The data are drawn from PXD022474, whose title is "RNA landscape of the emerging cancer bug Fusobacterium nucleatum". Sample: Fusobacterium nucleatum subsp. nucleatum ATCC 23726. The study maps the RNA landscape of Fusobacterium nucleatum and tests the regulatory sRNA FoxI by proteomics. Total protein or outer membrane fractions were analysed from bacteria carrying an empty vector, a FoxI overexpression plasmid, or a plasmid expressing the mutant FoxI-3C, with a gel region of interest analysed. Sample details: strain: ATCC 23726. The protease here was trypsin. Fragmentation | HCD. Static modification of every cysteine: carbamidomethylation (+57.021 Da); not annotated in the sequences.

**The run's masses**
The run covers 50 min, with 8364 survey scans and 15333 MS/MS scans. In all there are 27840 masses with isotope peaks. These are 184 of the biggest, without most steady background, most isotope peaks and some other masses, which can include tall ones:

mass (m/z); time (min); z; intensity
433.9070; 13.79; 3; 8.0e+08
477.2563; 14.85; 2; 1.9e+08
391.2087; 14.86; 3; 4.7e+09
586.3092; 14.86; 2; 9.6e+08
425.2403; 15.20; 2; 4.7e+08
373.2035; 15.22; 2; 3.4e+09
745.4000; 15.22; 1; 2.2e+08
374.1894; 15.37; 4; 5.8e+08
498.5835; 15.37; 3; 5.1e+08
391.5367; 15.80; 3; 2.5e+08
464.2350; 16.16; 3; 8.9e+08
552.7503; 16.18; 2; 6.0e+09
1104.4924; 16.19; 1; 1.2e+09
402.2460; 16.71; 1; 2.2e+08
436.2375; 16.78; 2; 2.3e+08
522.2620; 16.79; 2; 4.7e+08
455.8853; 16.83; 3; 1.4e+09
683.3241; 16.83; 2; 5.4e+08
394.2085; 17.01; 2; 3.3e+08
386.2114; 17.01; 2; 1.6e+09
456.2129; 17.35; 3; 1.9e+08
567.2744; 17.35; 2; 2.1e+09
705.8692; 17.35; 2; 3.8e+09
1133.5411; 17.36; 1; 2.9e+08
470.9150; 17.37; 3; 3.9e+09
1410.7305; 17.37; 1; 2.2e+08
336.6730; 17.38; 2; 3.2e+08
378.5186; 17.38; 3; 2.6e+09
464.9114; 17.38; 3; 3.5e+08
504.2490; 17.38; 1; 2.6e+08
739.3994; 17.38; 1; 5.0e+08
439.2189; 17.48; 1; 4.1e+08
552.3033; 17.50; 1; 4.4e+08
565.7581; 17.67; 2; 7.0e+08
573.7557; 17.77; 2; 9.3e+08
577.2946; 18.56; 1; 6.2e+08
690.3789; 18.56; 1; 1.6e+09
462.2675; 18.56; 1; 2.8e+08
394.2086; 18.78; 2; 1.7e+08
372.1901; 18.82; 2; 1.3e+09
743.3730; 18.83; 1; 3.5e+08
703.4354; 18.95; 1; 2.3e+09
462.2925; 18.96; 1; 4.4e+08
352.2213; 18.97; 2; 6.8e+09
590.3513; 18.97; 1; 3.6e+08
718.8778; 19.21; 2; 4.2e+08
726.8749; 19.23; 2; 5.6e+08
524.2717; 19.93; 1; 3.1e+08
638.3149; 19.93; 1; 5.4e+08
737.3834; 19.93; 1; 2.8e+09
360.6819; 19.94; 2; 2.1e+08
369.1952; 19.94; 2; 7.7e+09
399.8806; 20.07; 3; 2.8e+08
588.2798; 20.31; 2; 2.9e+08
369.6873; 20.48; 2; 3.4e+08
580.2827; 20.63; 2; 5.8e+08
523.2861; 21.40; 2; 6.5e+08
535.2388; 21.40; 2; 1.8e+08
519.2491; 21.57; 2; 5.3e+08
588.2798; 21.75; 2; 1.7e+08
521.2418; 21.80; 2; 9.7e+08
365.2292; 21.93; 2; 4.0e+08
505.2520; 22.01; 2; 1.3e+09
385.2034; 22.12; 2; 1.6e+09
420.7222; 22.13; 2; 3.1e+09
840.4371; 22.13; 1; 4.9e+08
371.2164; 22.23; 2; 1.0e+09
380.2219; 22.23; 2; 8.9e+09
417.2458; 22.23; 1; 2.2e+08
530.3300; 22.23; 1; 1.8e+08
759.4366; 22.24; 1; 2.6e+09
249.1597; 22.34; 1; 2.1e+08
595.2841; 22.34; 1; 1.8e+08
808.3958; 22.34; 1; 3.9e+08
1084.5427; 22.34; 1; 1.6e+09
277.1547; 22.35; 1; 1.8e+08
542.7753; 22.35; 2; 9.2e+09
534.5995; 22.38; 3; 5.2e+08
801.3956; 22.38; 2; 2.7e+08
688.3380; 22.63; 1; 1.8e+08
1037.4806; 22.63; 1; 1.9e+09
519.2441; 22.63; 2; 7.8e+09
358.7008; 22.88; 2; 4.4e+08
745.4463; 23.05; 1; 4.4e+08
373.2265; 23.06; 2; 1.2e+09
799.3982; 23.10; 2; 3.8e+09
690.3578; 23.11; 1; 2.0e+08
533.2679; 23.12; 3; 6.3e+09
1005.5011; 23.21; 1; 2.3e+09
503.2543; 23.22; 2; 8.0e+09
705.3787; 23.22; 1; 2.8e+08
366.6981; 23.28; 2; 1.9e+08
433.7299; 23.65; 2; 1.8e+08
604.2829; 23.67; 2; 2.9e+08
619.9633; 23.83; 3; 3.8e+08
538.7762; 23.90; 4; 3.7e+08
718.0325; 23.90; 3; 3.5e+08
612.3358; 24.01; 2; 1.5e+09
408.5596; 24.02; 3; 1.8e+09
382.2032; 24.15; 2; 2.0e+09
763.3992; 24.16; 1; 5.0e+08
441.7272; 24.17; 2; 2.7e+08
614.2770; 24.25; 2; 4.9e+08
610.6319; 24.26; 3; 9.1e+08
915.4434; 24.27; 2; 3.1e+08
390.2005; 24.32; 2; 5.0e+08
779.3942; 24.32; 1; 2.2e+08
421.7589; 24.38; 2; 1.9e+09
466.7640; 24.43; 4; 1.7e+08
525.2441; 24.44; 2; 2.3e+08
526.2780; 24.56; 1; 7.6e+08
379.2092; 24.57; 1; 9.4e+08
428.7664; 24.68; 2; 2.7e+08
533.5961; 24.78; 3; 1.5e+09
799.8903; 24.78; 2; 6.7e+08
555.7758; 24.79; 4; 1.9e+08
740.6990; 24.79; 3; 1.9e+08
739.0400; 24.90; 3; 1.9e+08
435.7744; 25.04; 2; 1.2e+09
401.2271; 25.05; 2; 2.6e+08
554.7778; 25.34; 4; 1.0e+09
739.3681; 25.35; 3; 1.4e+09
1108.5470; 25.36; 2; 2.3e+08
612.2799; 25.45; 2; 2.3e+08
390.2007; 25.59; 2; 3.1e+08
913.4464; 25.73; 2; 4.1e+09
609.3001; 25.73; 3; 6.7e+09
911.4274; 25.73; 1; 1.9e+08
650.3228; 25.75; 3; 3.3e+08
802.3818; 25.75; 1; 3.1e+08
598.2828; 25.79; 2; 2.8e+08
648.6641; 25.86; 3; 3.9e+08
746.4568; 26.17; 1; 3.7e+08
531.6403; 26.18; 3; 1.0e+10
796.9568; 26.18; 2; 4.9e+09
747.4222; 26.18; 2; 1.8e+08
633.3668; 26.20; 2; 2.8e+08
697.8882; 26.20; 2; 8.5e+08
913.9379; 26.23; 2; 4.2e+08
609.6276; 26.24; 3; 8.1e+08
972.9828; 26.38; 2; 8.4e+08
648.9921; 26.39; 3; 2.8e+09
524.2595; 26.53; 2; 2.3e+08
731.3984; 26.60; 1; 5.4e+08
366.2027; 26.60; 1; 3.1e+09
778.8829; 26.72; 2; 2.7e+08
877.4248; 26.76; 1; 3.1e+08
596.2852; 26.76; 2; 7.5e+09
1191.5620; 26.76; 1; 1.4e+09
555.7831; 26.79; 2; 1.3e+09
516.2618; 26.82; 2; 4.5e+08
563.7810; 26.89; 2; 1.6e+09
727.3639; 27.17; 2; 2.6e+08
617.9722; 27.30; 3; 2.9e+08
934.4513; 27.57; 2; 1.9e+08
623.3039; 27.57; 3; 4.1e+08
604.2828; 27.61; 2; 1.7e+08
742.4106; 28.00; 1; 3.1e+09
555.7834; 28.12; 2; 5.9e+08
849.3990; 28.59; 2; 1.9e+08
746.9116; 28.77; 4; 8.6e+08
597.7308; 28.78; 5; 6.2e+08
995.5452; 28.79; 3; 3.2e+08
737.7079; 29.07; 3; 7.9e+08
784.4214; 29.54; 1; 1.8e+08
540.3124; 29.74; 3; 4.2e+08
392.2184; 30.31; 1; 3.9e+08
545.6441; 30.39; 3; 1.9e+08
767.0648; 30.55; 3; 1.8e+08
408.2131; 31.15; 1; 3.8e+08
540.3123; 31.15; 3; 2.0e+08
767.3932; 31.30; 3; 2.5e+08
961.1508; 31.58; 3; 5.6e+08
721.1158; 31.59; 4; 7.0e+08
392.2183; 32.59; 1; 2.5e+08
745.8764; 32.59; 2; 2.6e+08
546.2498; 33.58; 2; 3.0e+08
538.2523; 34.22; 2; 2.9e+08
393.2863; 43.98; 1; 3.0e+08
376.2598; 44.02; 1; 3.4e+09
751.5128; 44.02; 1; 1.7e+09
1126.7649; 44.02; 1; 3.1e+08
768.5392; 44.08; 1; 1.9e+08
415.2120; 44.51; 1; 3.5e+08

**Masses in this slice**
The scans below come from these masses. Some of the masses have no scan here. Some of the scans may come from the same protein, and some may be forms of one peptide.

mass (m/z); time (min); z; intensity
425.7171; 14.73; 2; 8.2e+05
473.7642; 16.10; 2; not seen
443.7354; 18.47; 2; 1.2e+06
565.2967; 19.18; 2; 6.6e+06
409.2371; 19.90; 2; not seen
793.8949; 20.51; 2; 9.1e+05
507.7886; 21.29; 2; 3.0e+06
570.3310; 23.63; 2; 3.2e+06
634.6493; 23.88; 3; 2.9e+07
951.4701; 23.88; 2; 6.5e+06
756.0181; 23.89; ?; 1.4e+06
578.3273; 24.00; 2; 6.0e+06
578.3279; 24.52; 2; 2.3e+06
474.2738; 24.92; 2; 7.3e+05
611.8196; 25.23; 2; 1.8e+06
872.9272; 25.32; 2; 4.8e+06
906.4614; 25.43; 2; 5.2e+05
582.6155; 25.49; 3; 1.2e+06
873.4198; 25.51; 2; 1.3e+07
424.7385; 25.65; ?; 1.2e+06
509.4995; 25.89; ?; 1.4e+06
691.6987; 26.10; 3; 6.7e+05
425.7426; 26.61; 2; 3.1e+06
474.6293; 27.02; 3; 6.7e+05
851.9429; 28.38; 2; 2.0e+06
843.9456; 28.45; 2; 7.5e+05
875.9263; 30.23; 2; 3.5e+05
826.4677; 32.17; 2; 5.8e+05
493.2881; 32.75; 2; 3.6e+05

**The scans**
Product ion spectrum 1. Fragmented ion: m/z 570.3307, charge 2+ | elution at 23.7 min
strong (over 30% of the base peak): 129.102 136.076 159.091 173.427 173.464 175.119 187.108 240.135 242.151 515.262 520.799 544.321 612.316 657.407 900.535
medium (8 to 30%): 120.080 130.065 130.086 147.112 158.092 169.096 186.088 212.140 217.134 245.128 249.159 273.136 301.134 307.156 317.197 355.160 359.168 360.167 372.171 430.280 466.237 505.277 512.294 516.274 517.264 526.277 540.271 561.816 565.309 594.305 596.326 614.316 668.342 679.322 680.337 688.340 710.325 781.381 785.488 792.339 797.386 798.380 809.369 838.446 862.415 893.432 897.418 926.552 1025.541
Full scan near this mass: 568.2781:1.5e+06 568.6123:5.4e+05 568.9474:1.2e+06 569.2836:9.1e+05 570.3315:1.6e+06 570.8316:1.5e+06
Shortlist:
- (+26)-VNDKLNLAAR [0.75]
- other [0.25]
From: Outer membrane protein transport protein, Ompp1/FadL/TodX family (HMPREF0397_0080, D5RA45), if the peptide is right
Peak assignments: y1-17 158.092, y1 175.119, a2 212.140, b2 240.135, y3 317.197, b3 355.160, y4 430.280, b4-17 466.237, y5 544.321, prec-17^2 561.816, y6 657.407, y7 785.488, y8 900.535

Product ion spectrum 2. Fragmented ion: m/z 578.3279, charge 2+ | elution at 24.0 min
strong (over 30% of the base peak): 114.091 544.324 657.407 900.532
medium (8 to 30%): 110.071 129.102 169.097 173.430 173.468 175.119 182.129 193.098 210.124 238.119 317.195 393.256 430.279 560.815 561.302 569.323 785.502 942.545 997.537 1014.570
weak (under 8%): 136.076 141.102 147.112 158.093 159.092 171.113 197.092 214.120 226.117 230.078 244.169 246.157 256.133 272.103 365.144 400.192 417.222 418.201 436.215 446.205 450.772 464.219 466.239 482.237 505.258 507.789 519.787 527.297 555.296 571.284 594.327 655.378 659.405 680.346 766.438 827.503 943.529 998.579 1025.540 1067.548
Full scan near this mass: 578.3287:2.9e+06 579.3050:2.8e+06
Shortlist:
- (ac)-VNDKLNLAAR [0.90]
From: Outer membrane protein transport protein, Ompp1/FadL/TodX family (HMPREF0397_0080, D5RA45)
Peak assignments: a1 114.091, y1-17 158.093, y1 175.119, int. ND 230.078, b2-18 238.119, y2 246.157, b2 256.133, y3 317.195, y7^2 393.256, y4 430.279, y8^2 450.772, y9^2 507.789, y5-17 527.297, y5 544.324, prec-18^2 569.323, b5-18 594.327, y6 657.407, y7 785.502, y8 900.532, y9-17 997.537, y9 1014.570

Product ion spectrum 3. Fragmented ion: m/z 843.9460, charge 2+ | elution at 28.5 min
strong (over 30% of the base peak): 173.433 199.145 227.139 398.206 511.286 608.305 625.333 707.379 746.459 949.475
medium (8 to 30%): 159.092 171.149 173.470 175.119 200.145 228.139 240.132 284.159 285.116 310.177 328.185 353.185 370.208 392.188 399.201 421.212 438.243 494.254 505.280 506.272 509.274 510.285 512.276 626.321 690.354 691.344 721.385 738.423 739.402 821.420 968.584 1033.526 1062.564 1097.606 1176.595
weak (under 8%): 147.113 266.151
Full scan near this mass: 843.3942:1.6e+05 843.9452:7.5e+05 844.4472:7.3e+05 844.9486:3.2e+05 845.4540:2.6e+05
Shortlist:
- (+26)-LSGNLNIGANPTAQYK [0.85]
- other [0.15]
From: Outer membrane protein transport protein, Ompp1/FadL/TodX family (HMPREF0397_0080, D5RA45)
Peak assignments: y1 147.113, a2 199.145, b2 227.139, b3-18 266.151, b3 284.159, y2 310.177, a4 370.208, b4 398.206, int. GNLN 399.201, y3-17 421.212, y3 438.243, b5-17 494.254, y4 509.274, b5 511.286, b6-17 608.305, b6 625.333, y6-17 690.354, y6 707.379, b7-17 721.385, b7 738.423, y7 821.420, y9 949.475, y10 1062.564, y11 1176.595

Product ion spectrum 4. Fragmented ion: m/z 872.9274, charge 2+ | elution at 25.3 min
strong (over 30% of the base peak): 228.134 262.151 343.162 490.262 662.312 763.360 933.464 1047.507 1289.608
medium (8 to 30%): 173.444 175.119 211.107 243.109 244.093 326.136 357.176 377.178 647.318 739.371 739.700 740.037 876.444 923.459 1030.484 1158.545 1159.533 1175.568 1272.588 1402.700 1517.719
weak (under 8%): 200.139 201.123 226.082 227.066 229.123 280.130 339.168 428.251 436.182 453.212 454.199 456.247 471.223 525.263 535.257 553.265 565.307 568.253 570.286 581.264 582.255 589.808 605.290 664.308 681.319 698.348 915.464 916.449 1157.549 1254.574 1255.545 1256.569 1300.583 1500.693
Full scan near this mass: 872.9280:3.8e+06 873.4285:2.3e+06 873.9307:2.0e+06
Shortlist:
- VQDLNQNGLTGDIDSR [0.99]
From: Outer membrane protein transport protein, Ompp1/FadL/TodX family (HMPREF0397_0080, D5RA45)
Peak assignments: y1 175.119, a2 200.139, b2-17 211.107, b2 228.134, int. NQ 243.109, int. QD 244.093, y2 262.151, b3-17 326.136, b3 343.162, int. QDL 357.176, y3 377.178, a4 428.251, b4 456.247, int. QDLN 471.223, y4 490.262, b5-17 553.265, b5 570.286, y5 605.290, y6 662.312, b6-17 681.319, b6 698.348, y7 763.360, y8 876.444, y9 933.464, y10-17 1030.484, y10 1047.507, y11-18 1157.549, y11-17 1158.545, y11 1175.568, y12-17 1272.588, y12 1289.608, y13 1402.700, y14-17 1500.693, y14 1517.719

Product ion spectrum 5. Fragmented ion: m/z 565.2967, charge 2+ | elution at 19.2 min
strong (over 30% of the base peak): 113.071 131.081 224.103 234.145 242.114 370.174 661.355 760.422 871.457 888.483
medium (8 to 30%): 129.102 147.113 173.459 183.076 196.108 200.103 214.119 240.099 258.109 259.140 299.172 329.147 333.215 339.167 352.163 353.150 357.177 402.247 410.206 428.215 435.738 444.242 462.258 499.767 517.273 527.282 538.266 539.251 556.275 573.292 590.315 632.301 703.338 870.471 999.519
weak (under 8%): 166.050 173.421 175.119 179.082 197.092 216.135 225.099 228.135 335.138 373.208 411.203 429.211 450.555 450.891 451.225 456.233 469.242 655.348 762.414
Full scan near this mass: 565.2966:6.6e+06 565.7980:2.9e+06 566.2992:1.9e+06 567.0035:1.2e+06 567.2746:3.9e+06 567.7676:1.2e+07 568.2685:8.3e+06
Shortlist:
- (ac)-AQQVAQEVSK [0.80]
- other [0.20]
From: Outer membrane protein transport protein, Ompp1/FadL/TodX family (HMPREF0397_0080, D5RA45), if the peptide is right
Peak assignments: y1-18 129.102, y1 147.113, int. AQ 200.103, a2 214.119, y2-18 216.135, b2-18 224.103, int. QV 228.135, y2 234.145, int. QE-18 240.099, b2 242.114, int. QE 258.109, int. QVA 299.172, int. AQE 329.147, y3 333.215, int. QEV-18 339.167, b3-18 352.163, b3-17 353.150, int. QEV 357.177, b3 370.174, int. VAQE 428.215, y8-18^2 435.738, y4-18 444.242, y4 462.258, b4 469.242, y9-18^2 499.767, y5-17 573.292, y5 590.315, y6 661.355, y7 760.422, y8-18 870.471, y8-17 871.457, y8 888.483, y9-17 999.519

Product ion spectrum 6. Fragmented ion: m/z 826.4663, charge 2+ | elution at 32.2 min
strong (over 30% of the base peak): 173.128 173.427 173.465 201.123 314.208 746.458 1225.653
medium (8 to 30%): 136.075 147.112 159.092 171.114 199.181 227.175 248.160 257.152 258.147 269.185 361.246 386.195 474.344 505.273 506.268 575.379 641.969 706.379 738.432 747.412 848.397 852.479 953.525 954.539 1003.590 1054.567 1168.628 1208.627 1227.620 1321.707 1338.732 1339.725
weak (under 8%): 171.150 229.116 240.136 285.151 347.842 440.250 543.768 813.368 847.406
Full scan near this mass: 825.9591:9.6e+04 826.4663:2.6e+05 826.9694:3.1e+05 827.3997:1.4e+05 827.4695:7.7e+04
Shortlist:
- SLILGNTTNYTLLTK [0.99]
From: POTRA domain protein, ShlB-type (tpsB2, D5RCX9)
Peak assignments: immonium Y 136.075, y1 147.112, int. LG 171.114, a2 173.128, int. LI-28 199.181, b2 201.123, int. LI 227.175, y2 248.160, b3 314.208, y3 361.246, y5 575.379, y6 738.432, y7 852.479, y8 953.525, y9 1054.567, y10 1168.628, y11-17 1208.627, y11 1225.653, y12-17 1321.707, y12 1338.732, y12 iso1 1339.725

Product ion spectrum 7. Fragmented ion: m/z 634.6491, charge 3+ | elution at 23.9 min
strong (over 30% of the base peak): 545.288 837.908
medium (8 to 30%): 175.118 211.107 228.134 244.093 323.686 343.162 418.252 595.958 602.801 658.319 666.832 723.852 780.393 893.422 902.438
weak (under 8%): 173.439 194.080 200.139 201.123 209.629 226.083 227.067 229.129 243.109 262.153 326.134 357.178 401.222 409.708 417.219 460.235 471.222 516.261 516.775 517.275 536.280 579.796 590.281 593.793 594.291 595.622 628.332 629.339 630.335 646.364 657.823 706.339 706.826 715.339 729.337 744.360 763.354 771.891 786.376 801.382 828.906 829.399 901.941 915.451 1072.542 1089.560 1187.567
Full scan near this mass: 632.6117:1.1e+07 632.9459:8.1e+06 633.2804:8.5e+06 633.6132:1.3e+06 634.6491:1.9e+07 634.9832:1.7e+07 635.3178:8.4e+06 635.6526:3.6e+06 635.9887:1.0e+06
Relative to scan 4, the neutral mass is about 157.09 Da heavier. Shared peaks include that scan's b2, b3 and y1.
Shortlist:
- VQDLNQN(deam)GLTGDIDSRR [0.99]
From: Outer membrane protein transport protein, Ompp1/FadL/TodX family (HMPREF0397_0080, D5RA45)
Peak assignments: y1 175.118, a2 200.139, y3^2 209.629, b2-17 211.107, b2 228.134, int. NQ 243.109, int. QD 244.093, y5^2 323.686, b3-17 326.134, b3 343.162, int. QDL 357.178, y3-17 401.222, y7^2 409.708, y3 418.252, y8^2 460.235, int. QDLN 471.222, y4-17 516.261, y9^2 516.775, y9^2 iso1 517.275, y10-18^2 536.280, y10^2 545.288, y11-18^2 593.793, y11-17^2 594.291, y11^2 602.801, y5-17 629.339, y5 646.364, y12-18^2 657.823, y12-17^2 658.319, y12^2 666.832, y13-17^2 715.339, y13^2 723.852, y6-17 744.360, y14-17^2 771.891, y14^2 780.393, y7-17 801.382, y15-18^2 828.906, y15-17^2 829.399, y15^2 837.908, y16-17^2 893.422, y16^2 901.941, y8-17 902.438, y10-17 1072.542, y10 1089.560, y11-17 1187.567

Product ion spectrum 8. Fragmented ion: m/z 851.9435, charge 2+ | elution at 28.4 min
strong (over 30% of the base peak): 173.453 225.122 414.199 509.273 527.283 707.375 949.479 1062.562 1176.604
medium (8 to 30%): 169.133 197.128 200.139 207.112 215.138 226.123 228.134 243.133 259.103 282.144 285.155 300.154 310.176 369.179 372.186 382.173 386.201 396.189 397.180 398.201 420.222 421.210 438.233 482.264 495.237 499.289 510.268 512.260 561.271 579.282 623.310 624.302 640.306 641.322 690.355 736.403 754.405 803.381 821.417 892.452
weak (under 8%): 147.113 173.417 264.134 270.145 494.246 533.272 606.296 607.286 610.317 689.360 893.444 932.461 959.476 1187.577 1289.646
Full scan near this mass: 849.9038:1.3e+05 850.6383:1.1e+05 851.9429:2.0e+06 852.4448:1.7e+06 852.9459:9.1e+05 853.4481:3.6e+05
Relative to scan 3, this peptide measures about 15.99 Da heavier. The peaks in common include that scan's y2, y3, y4, y6, y7, y9, y10 and y11. Shifted by that mass: that scan's b2 to 243.133, b3 to 300.154, b4 to 414.199, b5 to 527.283, b6 to 641.322.
Shortlist:
- (ac)-LSGNLNIGANPTAQYK [0.85]
- other [0.15]
From: Outer membrane protein transport protein, Ompp1/FadL/TodX family (HMPREF0397_0080, D5RA45)
Peak assignments: y1 147.113, int. NL-28 200.139, a2 215.138, b2-18 225.122, int. NL 228.134, b2 243.133, int. SGN 259.103, int. PTA 270.145, b3-18 282.144, int. GNL 285.155, b3 300.154, y2 310.176, int. SGNL 372.186, a4 386.201, b4-18 396.189, int. PTAQ 398.201, b4 414.199, y3-18 420.222, y3-17 421.210, y3 438.233, a5 499.289, y4 509.273, b5 527.283, int. PTAQY 561.271, y5 610.317, b6-18 623.310, b6-17 624.302, b6 641.322, y6-18 689.360, y6-17 690.355, y6 707.375, b7-18 736.403, b7 754.405, y7 821.417, y8 892.452, y9-17 932.461, y9 949.479, y10 1062.562, y11 1176.604

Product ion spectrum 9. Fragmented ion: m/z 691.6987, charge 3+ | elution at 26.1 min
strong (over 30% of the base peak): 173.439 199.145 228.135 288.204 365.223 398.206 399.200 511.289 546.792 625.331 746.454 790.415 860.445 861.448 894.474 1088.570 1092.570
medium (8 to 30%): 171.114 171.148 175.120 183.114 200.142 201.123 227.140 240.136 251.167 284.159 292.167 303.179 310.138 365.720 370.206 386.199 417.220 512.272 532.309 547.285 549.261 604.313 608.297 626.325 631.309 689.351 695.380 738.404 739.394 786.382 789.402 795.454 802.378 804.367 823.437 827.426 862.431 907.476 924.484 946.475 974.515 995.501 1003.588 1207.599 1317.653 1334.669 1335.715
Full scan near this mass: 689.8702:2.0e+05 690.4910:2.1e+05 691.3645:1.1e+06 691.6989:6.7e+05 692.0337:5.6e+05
Shortlist:
- LNGNLNIGANPTAQYKQEK [0.99]
From: a variant or close relative of Outer membrane protein transport protein, Ompp1/FadL/TodX family (HMPREF0397_0080, D5RA45)
Peak assignments: a2 200.142, b2 228.135, y3-18 386.199, int. PTAQ 398.206, b4 399.200, y4 532.309, y9^2 546.792, b6 626.325, y5 695.380, y6 823.437, y7 894.474, y9 1092.570, y12-17 1317.653, y12 1334.669

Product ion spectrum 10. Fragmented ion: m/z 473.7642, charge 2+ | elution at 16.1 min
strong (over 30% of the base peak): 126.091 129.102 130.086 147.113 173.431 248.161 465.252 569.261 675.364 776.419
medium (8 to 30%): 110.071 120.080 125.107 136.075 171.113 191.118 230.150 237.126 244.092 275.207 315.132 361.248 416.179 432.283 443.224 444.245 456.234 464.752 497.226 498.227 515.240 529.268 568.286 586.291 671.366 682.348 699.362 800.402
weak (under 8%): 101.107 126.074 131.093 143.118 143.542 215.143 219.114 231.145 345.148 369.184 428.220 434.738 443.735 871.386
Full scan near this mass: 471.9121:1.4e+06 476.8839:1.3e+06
Shortlist:
- (ac)-KTNEALTK [0.90]
From: Outer membrane protein transport protein, Ompp1/FadL/TodX family (HMPREF0397_0080, D5RA45)
Peak assignments: immonium K 101.107, y1-18 129.102, y1-17 130.086, a1 143.118, y1 147.113, b1 171.113, y2-18 230.150, int. NE 244.092, y2 248.161, int. NEA 315.132, y3 361.248, int. TNEA 416.179, y4 432.283, prec-18^2 464.752, prec-17^2 465.252, b4-18 497.226, b4-17 498.227, b4 515.240, b5-17 569.261, b5 586.291, y6 675.364, b6-17 682.348, b6 699.362, y7 776.419, b7 800.402

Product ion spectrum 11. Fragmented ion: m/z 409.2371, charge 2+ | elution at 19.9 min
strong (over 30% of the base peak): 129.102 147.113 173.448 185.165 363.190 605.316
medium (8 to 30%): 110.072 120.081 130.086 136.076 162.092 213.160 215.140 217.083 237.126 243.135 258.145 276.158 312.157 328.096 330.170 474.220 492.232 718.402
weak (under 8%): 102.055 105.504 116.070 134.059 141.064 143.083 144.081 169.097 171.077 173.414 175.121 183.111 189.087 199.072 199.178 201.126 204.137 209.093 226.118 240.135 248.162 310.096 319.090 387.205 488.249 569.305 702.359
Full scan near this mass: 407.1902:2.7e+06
Shortlist:
- VIIESEK [0.99]
From: POTRA domain protein, ShlB-type (tpsB2, D5RCX9)
Peak assignments: immonium E 102.055, y1-18 129.102, y1-17 130.086, y1 147.113, a2 185.165, int. ES-28 189.087, int. ES-18 199.072, b2 213.160, int. IE-28 215.140, int. ES 217.083, int. IE 243.135, y2-18 258.145, y2 276.158, int. IES-18 312.157, int. IES 330.170, y3 363.190, y4-18 474.220, y4 492.232, y5 605.316, y6 718.402

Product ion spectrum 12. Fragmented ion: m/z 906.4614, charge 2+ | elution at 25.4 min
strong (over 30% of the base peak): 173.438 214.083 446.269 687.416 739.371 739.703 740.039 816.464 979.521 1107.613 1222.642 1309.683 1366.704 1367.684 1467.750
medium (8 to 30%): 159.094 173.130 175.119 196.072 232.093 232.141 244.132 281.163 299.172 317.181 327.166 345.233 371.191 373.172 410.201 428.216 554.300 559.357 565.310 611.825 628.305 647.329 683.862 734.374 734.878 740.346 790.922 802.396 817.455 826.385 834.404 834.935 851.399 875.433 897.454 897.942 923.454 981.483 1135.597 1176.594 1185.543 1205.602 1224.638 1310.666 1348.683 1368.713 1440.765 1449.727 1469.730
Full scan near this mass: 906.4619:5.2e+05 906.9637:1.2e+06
Shortlist:
- GSSLTGSN(deam)KYEQITLGR [0.99]
From: Outer membrane protein transport protein, Ompp1/FadL/TodX family (HMPREF0397_0080, D5RA45)
Peak assignments: y1 175.119, b3-18 214.083, b3 232.093, y2 232.141, b4-18 327.166, int. EQI 371.191, b5-18 428.216, y4 446.269, y5 559.357, y10^2 611.825, y12^2 683.862, y6 687.416, y13^2 734.374, y13^2 iso1 734.878, y14^2 790.922, y7 816.464, prec-18^2 897.454, prec-17^2 897.942, y8 979.521, y9 1107.613, y10-17 1205.602, y10 1222.642, y11 1309.683, y12-18 1348.683, y12 1366.704, y13-18 1449.727, y13 1467.750

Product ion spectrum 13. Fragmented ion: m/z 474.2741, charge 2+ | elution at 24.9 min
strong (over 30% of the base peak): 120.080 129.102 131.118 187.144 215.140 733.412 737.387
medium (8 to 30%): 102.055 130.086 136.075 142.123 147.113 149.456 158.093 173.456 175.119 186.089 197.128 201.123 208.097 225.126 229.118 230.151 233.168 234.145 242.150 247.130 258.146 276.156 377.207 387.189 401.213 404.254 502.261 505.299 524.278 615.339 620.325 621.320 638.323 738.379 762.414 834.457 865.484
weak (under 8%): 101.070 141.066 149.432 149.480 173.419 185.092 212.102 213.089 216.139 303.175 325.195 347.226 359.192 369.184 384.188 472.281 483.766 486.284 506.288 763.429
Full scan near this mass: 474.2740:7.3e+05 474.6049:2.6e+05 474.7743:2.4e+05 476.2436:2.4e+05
Shortlist:
- ITLDTGISK [0.99]
From: POTRA domain protein, ShlB-type (tpsB2, D5RCX9)
Peak assignments: y1-18 129.102, y1-17 130.086, y1 147.113, a2 187.144, b2-18 197.128, b2 215.140, y2 234.145, int. GIS 258.146, y3 347.226, int. TGIS 359.192, int. LDTG 387.189, y4 404.254, y5 505.299, y6 620.325, y7 733.412, y8 834.457

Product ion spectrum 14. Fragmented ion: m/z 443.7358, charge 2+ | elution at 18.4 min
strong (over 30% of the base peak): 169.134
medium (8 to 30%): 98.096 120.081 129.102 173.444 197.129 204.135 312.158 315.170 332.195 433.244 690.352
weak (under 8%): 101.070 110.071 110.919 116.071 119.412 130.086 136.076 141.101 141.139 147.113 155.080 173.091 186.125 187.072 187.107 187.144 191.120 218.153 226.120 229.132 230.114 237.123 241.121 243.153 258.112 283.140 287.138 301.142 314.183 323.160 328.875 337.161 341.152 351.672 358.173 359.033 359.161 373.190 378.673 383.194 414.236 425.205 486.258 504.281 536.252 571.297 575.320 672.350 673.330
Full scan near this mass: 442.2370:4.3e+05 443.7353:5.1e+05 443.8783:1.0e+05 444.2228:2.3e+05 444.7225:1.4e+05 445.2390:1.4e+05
Shortlist:
- (+26)-AVDAATQGK [0.85]
- other [0.15]
From: Outer membrane protein transport protein, Ompp1/FadL/TodX family (HMPREF0397_0080, D5RA45)
Peak assignments: immonium Q 101.070, y1-18 129.102, y1-17 130.086, y1 147.113, a2 169.134, y2-18 186.125, int. DA 187.072, y2-17 187.107, b2 197.129, y2 204.135, int. TQ 230.114, int. DAA 258.112, int. TQG 287.138, b3 312.158, y3-18 314.183, y3-17 315.170, y3 332.195, y7-17^2 337.161, int. ATQG 358.173, int. DAAT 359.161, b4 383.194, y4 433.244, y5 504.281, y6 575.320, y7 690.352

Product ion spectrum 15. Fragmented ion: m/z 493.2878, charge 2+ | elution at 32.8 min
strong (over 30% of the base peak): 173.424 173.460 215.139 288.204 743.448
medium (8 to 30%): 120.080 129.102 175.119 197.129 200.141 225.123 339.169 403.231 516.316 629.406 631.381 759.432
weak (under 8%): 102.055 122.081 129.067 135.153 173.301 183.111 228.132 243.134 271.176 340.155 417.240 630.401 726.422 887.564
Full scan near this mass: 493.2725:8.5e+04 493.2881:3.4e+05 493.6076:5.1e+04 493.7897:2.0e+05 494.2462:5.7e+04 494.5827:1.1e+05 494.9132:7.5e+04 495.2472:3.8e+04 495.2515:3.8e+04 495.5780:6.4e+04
Shortlist:
- EINILDLR [0.95]
From: POTRA domain protein, ShlB-type (tpsB2, D5RCX9)
Peak assignments: a1 102.055, y1 175.119, a2 215.139, b2-18 225.123, b2 243.134, y2-17 271.176, y2 288.204, b3-18 339.169, b3-17 340.155, y3 403.231, y4 516.316, y5 629.406, y6-17 726.422, y6 743.448

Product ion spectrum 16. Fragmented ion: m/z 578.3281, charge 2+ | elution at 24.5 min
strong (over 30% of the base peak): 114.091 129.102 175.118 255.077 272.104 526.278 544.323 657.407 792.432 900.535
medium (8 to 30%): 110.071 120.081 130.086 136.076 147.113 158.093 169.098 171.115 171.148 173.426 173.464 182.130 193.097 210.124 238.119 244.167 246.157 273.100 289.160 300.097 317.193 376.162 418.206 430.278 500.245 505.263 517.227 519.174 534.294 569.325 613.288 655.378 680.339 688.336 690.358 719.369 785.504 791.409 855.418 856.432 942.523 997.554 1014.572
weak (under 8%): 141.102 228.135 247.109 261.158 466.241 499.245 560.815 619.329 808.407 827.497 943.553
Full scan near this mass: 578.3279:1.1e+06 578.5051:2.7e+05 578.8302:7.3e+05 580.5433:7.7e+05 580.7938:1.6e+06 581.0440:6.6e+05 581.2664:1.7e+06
The same precursor as scan 2. Shared peaks include that scan's y2, y3, y4, y5, y6, y7, y8 and y9.
Shortlist:
- (ac)-VNDKLNLAAR [0.90]
From: Outer membrane protein transport protein, Ompp1/FadL/TodX family (HMPREF0397_0080, D5RA45)
Peak assignments: a1 114.091, y1-17 158.093, y1 175.118, a2 228.135, b2-18 238.119, y2 246.157, y3 317.193, y4 430.278, b4 499.245, y5 544.323, prec-18^2 569.325, y6 657.407, y7 785.504, y8 900.535, y9-17 997.554, y9 1014.572

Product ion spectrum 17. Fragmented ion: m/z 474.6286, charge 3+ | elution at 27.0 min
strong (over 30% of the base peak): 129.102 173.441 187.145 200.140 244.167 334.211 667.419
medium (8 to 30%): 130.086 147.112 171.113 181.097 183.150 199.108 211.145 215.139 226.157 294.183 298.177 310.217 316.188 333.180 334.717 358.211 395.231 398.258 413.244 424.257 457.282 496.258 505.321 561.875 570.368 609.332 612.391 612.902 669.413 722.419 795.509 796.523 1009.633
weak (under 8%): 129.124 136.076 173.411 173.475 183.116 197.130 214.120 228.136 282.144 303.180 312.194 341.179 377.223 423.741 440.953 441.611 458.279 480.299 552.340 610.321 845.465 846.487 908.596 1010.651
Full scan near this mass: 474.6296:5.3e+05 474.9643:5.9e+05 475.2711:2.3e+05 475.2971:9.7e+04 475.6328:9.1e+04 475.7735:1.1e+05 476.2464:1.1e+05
Shortlist:
- TPTITIKPLVNPK [0.99]
From: POTRA domain protein, ShlB-type (tpsB2, D5RCX9)
Peak assignments: y1-18 129.102, y1-17 130.086, y1 147.112, a2 171.113, b2-18 181.097, int. PL-28 183.150, int. TI-28 187.145, int. TI-18 197.130, b2 199.108, int. PL 211.145, int. VN 214.120, int. TI 215.139, y2-18 226.157, y2 244.167, b3-18 282.144, int. PTI-18 294.183, int. TIT-18 298.177, int. PTI 312.194, int. TIT 316.188, y6^2 334.211, y3-17 341.179, y3 358.211, b4-18 395.231, y7^2 398.258, b4 413.244, int. PLVN 424.257, y4 457.282, y9^2 505.321, y10^2 561.875, y5 570.368, y11^2 612.391, y6 667.419, y7 795.509, y8 908.596, y9 1009.633

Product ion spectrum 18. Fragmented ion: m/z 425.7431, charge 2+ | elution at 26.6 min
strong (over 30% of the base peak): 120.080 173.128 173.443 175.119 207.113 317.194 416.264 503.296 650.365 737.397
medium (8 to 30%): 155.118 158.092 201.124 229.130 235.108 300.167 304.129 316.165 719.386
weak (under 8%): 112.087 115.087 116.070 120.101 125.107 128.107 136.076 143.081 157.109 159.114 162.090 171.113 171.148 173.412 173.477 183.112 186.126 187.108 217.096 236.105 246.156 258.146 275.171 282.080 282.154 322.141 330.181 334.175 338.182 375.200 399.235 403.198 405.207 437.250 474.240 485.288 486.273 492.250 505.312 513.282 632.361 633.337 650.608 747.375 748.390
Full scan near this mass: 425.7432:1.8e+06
Shortlist:
- LSFSVAAR [0.99]
From: Outer membrane protein transport protein, Ompp1/FadL/TodX family (HMPREF0397_0080, D5RA45)
Peak assignments: immonium R-17 112.087, int. AA-28 115.087, immonium F 120.080, int. AA 143.081, y1-18 157.109, y1-17 158.092, int. SV-28 159.114, int. VA 171.113, a2 173.128, y1 175.119, b2-18 183.112, int. SV 187.108, b2 201.124, int. SF-28 207.113, int. SF-18 217.096, y2-17 229.130, int. SF 235.108, y2 246.156, int. SVA 258.146, y3-17 300.167, int. SFS-18 304.129, int. FSV-18 316.165, y3 317.194, int. SFS 322.141, b3-18 330.181, int. FSV 334.175, y4-17 399.235, y4 416.264, y5-18 485.288, y5-17 486.273, y5 503.296, y6-17 633.337, y6 650.365, y7-18 719.386, y7 737.397

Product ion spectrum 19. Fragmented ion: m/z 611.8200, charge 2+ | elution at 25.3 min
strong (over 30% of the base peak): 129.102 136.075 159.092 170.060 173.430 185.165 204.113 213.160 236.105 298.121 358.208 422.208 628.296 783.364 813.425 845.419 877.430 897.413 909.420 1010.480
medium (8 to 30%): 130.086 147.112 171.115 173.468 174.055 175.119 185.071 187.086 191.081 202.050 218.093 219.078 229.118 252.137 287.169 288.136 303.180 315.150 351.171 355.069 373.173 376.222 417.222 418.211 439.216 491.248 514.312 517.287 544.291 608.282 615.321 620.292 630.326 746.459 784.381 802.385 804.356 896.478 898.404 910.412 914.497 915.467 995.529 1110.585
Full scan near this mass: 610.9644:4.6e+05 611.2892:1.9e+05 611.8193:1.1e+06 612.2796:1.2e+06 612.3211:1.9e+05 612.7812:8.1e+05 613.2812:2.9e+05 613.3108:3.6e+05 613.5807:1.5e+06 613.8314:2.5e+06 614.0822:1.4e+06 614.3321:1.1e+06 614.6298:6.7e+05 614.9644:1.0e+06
Shortlist:
- LVLNYEDTQK [0.99]
From: POTRA domain protein, ShlB-type (tpsB2, D5RCX9)
Peak assignments: y1-18 129.102, y1-17 130.086, immonium Y 136.075, y1 147.112, a2 185.165, b2 213.160, y3-18 358.208, y3 376.222, y4 491.248, y5 620.292, y6 783.364, y8 1010.480

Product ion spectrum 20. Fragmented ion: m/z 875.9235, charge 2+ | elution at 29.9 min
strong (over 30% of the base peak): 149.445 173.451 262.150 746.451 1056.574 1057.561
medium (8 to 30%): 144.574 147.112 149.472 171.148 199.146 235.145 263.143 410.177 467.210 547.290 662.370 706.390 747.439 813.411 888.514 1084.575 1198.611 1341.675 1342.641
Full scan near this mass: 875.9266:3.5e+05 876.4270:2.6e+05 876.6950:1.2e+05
Shortlist:
- YVM(ox)GNNPADLLAVDSR [0.75]
- other [0.25]
From: Desmoglein-1 (DSG1, Q02413, Homo sapiens), a common contaminant, if the peptide is right
Peak assignments: a2 235.145, y2 262.150, b2 263.143, b3 410.177, y5 547.290, y10 1056.574, y13 1341.675

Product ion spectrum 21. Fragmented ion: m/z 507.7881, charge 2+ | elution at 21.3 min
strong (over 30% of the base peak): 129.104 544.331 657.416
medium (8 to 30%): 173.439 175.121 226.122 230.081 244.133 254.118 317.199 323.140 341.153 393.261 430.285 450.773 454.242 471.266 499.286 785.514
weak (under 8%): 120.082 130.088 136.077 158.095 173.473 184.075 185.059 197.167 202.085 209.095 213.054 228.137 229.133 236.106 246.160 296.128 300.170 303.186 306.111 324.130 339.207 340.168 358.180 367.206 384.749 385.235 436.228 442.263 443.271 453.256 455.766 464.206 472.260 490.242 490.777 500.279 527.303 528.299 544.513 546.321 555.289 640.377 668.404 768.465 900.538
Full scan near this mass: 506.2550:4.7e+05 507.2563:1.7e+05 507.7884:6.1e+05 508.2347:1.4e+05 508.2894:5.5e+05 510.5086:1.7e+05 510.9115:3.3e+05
Against scan 2, the neutral mass is about 141.08 Da lighter. The peaks in common include that scan's y3, y4, y5, y6, y7, y7^2, y8 and y8^2.
Shortlist:
- NDKLNLAAR [0.99]
From: Outer membrane protein transport protein, Ompp1/FadL/TodX family (HMPREF0397_0080, D5RA45)
Peak assignments: y1-17 158.095, y1 175.121, a2 202.085, b2-17 213.054, int. LN 228.137, y2-17 229.133, b2 230.081, int. DK 244.133, y2 246.160, y3-17 300.170, y3 317.199, b3-18 340.168, b3-17 341.153, b3 358.180, y7-17^2 384.749, y7^2 393.261, y4 430.285, y8-17^2 442.263, a4 443.271, y8^2 450.773, b4-18 453.256, b4-17 454.242, b4 471.266, prec-17^2 499.286, y5-17 527.303, y5 544.331, y6 657.416, y7 785.514, y8 900.538

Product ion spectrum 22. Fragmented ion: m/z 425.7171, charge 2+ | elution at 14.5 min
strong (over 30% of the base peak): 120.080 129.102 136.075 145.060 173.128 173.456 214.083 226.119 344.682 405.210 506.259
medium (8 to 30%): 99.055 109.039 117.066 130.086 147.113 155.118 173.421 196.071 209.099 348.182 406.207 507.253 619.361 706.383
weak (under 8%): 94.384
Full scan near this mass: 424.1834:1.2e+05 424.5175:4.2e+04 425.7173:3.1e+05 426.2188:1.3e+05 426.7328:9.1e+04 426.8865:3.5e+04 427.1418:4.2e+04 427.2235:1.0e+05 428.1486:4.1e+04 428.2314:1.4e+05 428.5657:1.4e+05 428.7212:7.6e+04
Shortlist:
- GSSLTGSNK [0.99]
From: Outer membrane protein transport protein, Ompp1/FadL/TodX family (HMPREF0397_0080, D5RA45)
Peak assignments: a2 117.066, y1-18 129.102, y1-17 130.086, b2 145.060, y1 147.113, b3-18 214.083, y7-18^2 344.682, y3 348.182, y4 405.210, y5 506.259, y7 706.383

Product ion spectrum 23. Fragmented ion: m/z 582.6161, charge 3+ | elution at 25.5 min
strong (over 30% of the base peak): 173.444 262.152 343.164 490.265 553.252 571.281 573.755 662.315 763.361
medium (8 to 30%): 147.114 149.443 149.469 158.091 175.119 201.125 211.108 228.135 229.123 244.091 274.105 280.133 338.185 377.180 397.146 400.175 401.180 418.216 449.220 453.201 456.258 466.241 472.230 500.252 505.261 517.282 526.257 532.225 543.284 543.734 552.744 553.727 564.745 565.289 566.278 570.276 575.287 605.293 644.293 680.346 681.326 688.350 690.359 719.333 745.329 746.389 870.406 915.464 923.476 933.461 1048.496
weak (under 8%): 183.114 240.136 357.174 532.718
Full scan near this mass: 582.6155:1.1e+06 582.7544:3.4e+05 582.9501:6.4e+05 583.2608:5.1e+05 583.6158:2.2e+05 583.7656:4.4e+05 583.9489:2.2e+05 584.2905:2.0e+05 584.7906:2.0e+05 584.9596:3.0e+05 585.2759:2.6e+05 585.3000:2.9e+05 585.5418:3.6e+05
Compared with scan 4, this peptide measures about 0.99 Da heavier. Shared peaks include scan 4's y1, y2, y3, y4, y5, y6, y7 and y9. Shifted by that mass: scan 4's y10 to 1048.496.
Shortlist:
- VQDLNQN(deam)GLTGDIDSR [0.85]
- other [0.15]
From: Outer membrane protein transport protein, Ompp1/FadL/TodX family (HMPREF0397_0080, D5RA45)
Peak assignments: y1-17 158.091, y1 175.119, b2-17 211.108, b2 228.135, y2 262.152, int. TGD 274.105, b3 343.164, y3 377.180, y4 490.265, y5 605.293, y6 662.315, b6-18 680.346, b6-17 681.326, y7 763.361, b8 870.406, y9-18 915.464, y9 933.461, y10 1048.496

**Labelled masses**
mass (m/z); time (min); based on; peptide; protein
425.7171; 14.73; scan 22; GSSLTGSNK; Outer membrane protein transport protein, Ompp1/FadL/TodX family (D5RA45)
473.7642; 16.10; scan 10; (ac)-KTNEALTK; Outer membrane protein transport protein, Ompp1/FadL/TodX family (D5RA45)
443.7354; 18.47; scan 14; (+26)-AVDAATQGK; Outer membrane protein transport protein, Ompp1/FadL/TodX family (D5RA45)
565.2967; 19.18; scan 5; (ac)-AQQVAQEVSK (uncertain); Outer membrane protein transport protein, Ompp1/FadL/TodX family (D5RA45), if the peptide is right
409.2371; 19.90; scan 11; VIIESEK; tpsB2
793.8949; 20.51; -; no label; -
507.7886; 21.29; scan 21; NDKLNLAAR; Outer membrane protein transport protein, Ompp1/FadL/TodX family (D5RA45)
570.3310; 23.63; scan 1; (+26)-VNDKLNLAAR (uncertain); Outer membrane protein transport protein, Ompp1/FadL/TodX family (D5RA45), if the peptide is right
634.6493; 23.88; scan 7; VQDLNQN(deam)GLTGDIDSRR; Outer membrane protein transport protein, Ompp1/FadL/TodX family (D5RA45)
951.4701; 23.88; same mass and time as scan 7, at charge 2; VQDLNQN(deam)GLTGDIDSRR; Outer membrane protein transport protein, Ompp1/FadL/TodX family (D5RA45)
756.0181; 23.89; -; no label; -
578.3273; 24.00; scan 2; (ac)-VNDKLNLAAR; Outer membrane protein transport protein, Ompp1/FadL/TodX family (D5RA45)
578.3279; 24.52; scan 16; (ac)-VNDKLNLAAR; Outer membrane protein transport protein, Ompp1/FadL/TodX family (D5RA45)
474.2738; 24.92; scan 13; ITLDTGISK; tpsB2
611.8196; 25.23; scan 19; LVLNYEDTQK; tpsB2
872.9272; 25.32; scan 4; VQDLNQNGLTGDIDSR; Outer membrane protein transport protein, Ompp1/FadL/TodX family (D5RA45)
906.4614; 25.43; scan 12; GSSLTGSN(deam)KYEQITLGR; Outer membrane protein transport protein, Ompp1/FadL/TodX family (D5RA45)
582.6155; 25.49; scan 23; VQDLNQN(deam)GLTGDIDSR; Outer membrane protein transport protein, Ompp1/FadL/TodX family (D5RA45)
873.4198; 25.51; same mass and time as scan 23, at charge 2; VQDLNQN(deam)GLTGDIDSR; Outer membrane protein transport protein, Ompp1/FadL/TodX family (D5RA45)
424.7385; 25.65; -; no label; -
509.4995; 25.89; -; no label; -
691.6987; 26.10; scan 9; LNGNLNIGANPTAQYKQEK; a variant or close relative of Outer membrane protein transport protein, Ompp1/FadL/TodX family (D5RA45)
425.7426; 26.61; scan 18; LSFSVAAR; Outer membrane protein transport protein, Ompp1/FadL/TodX family (D5RA45)
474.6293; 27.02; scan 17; TPTITIKPLVNPK; tpsB2
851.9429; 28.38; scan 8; (ac)-LSGNLNIGANPTAQYK; Outer membrane protein transport protein, Ompp1/FadL/TodX family (D5RA45)
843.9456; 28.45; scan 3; (+26)-LSGNLNIGANPTAQYK; Outer membrane protein transport protein, Ompp1/FadL/TodX family (D5RA45)
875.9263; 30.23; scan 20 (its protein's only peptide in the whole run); YVM(ox)GNNPADLLAVDSR (uncertain); DSG1 of Homo sapiens, a contaminant, if the peptide is right (rests on one peptide)
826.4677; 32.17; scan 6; SLILGNTTNYTLLTK; tpsB2
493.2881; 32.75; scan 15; EINILDLR; tpsB2

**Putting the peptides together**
- Scans 2, 3, 4, 7, 8, 9, 10, 12, 14, 16, 18, 21, 22 and 23: 11 peptides of Outer membrane protein transport protein, Ompp1/FadL/TodX family (HMPREF0397_0080, D5RA45) or of its close relatives. Scans 1 and 5 may belong here too.
- Scans 6, 11, 13, 15, 17 and 19: 6 peptides of POTRA domain protein, ShlB-type (tpsB2, D5RCX9). These scans cover residues 76-88, 101-108, 213-219, 225-234, 302-316 and 549-557 of its 580 residues.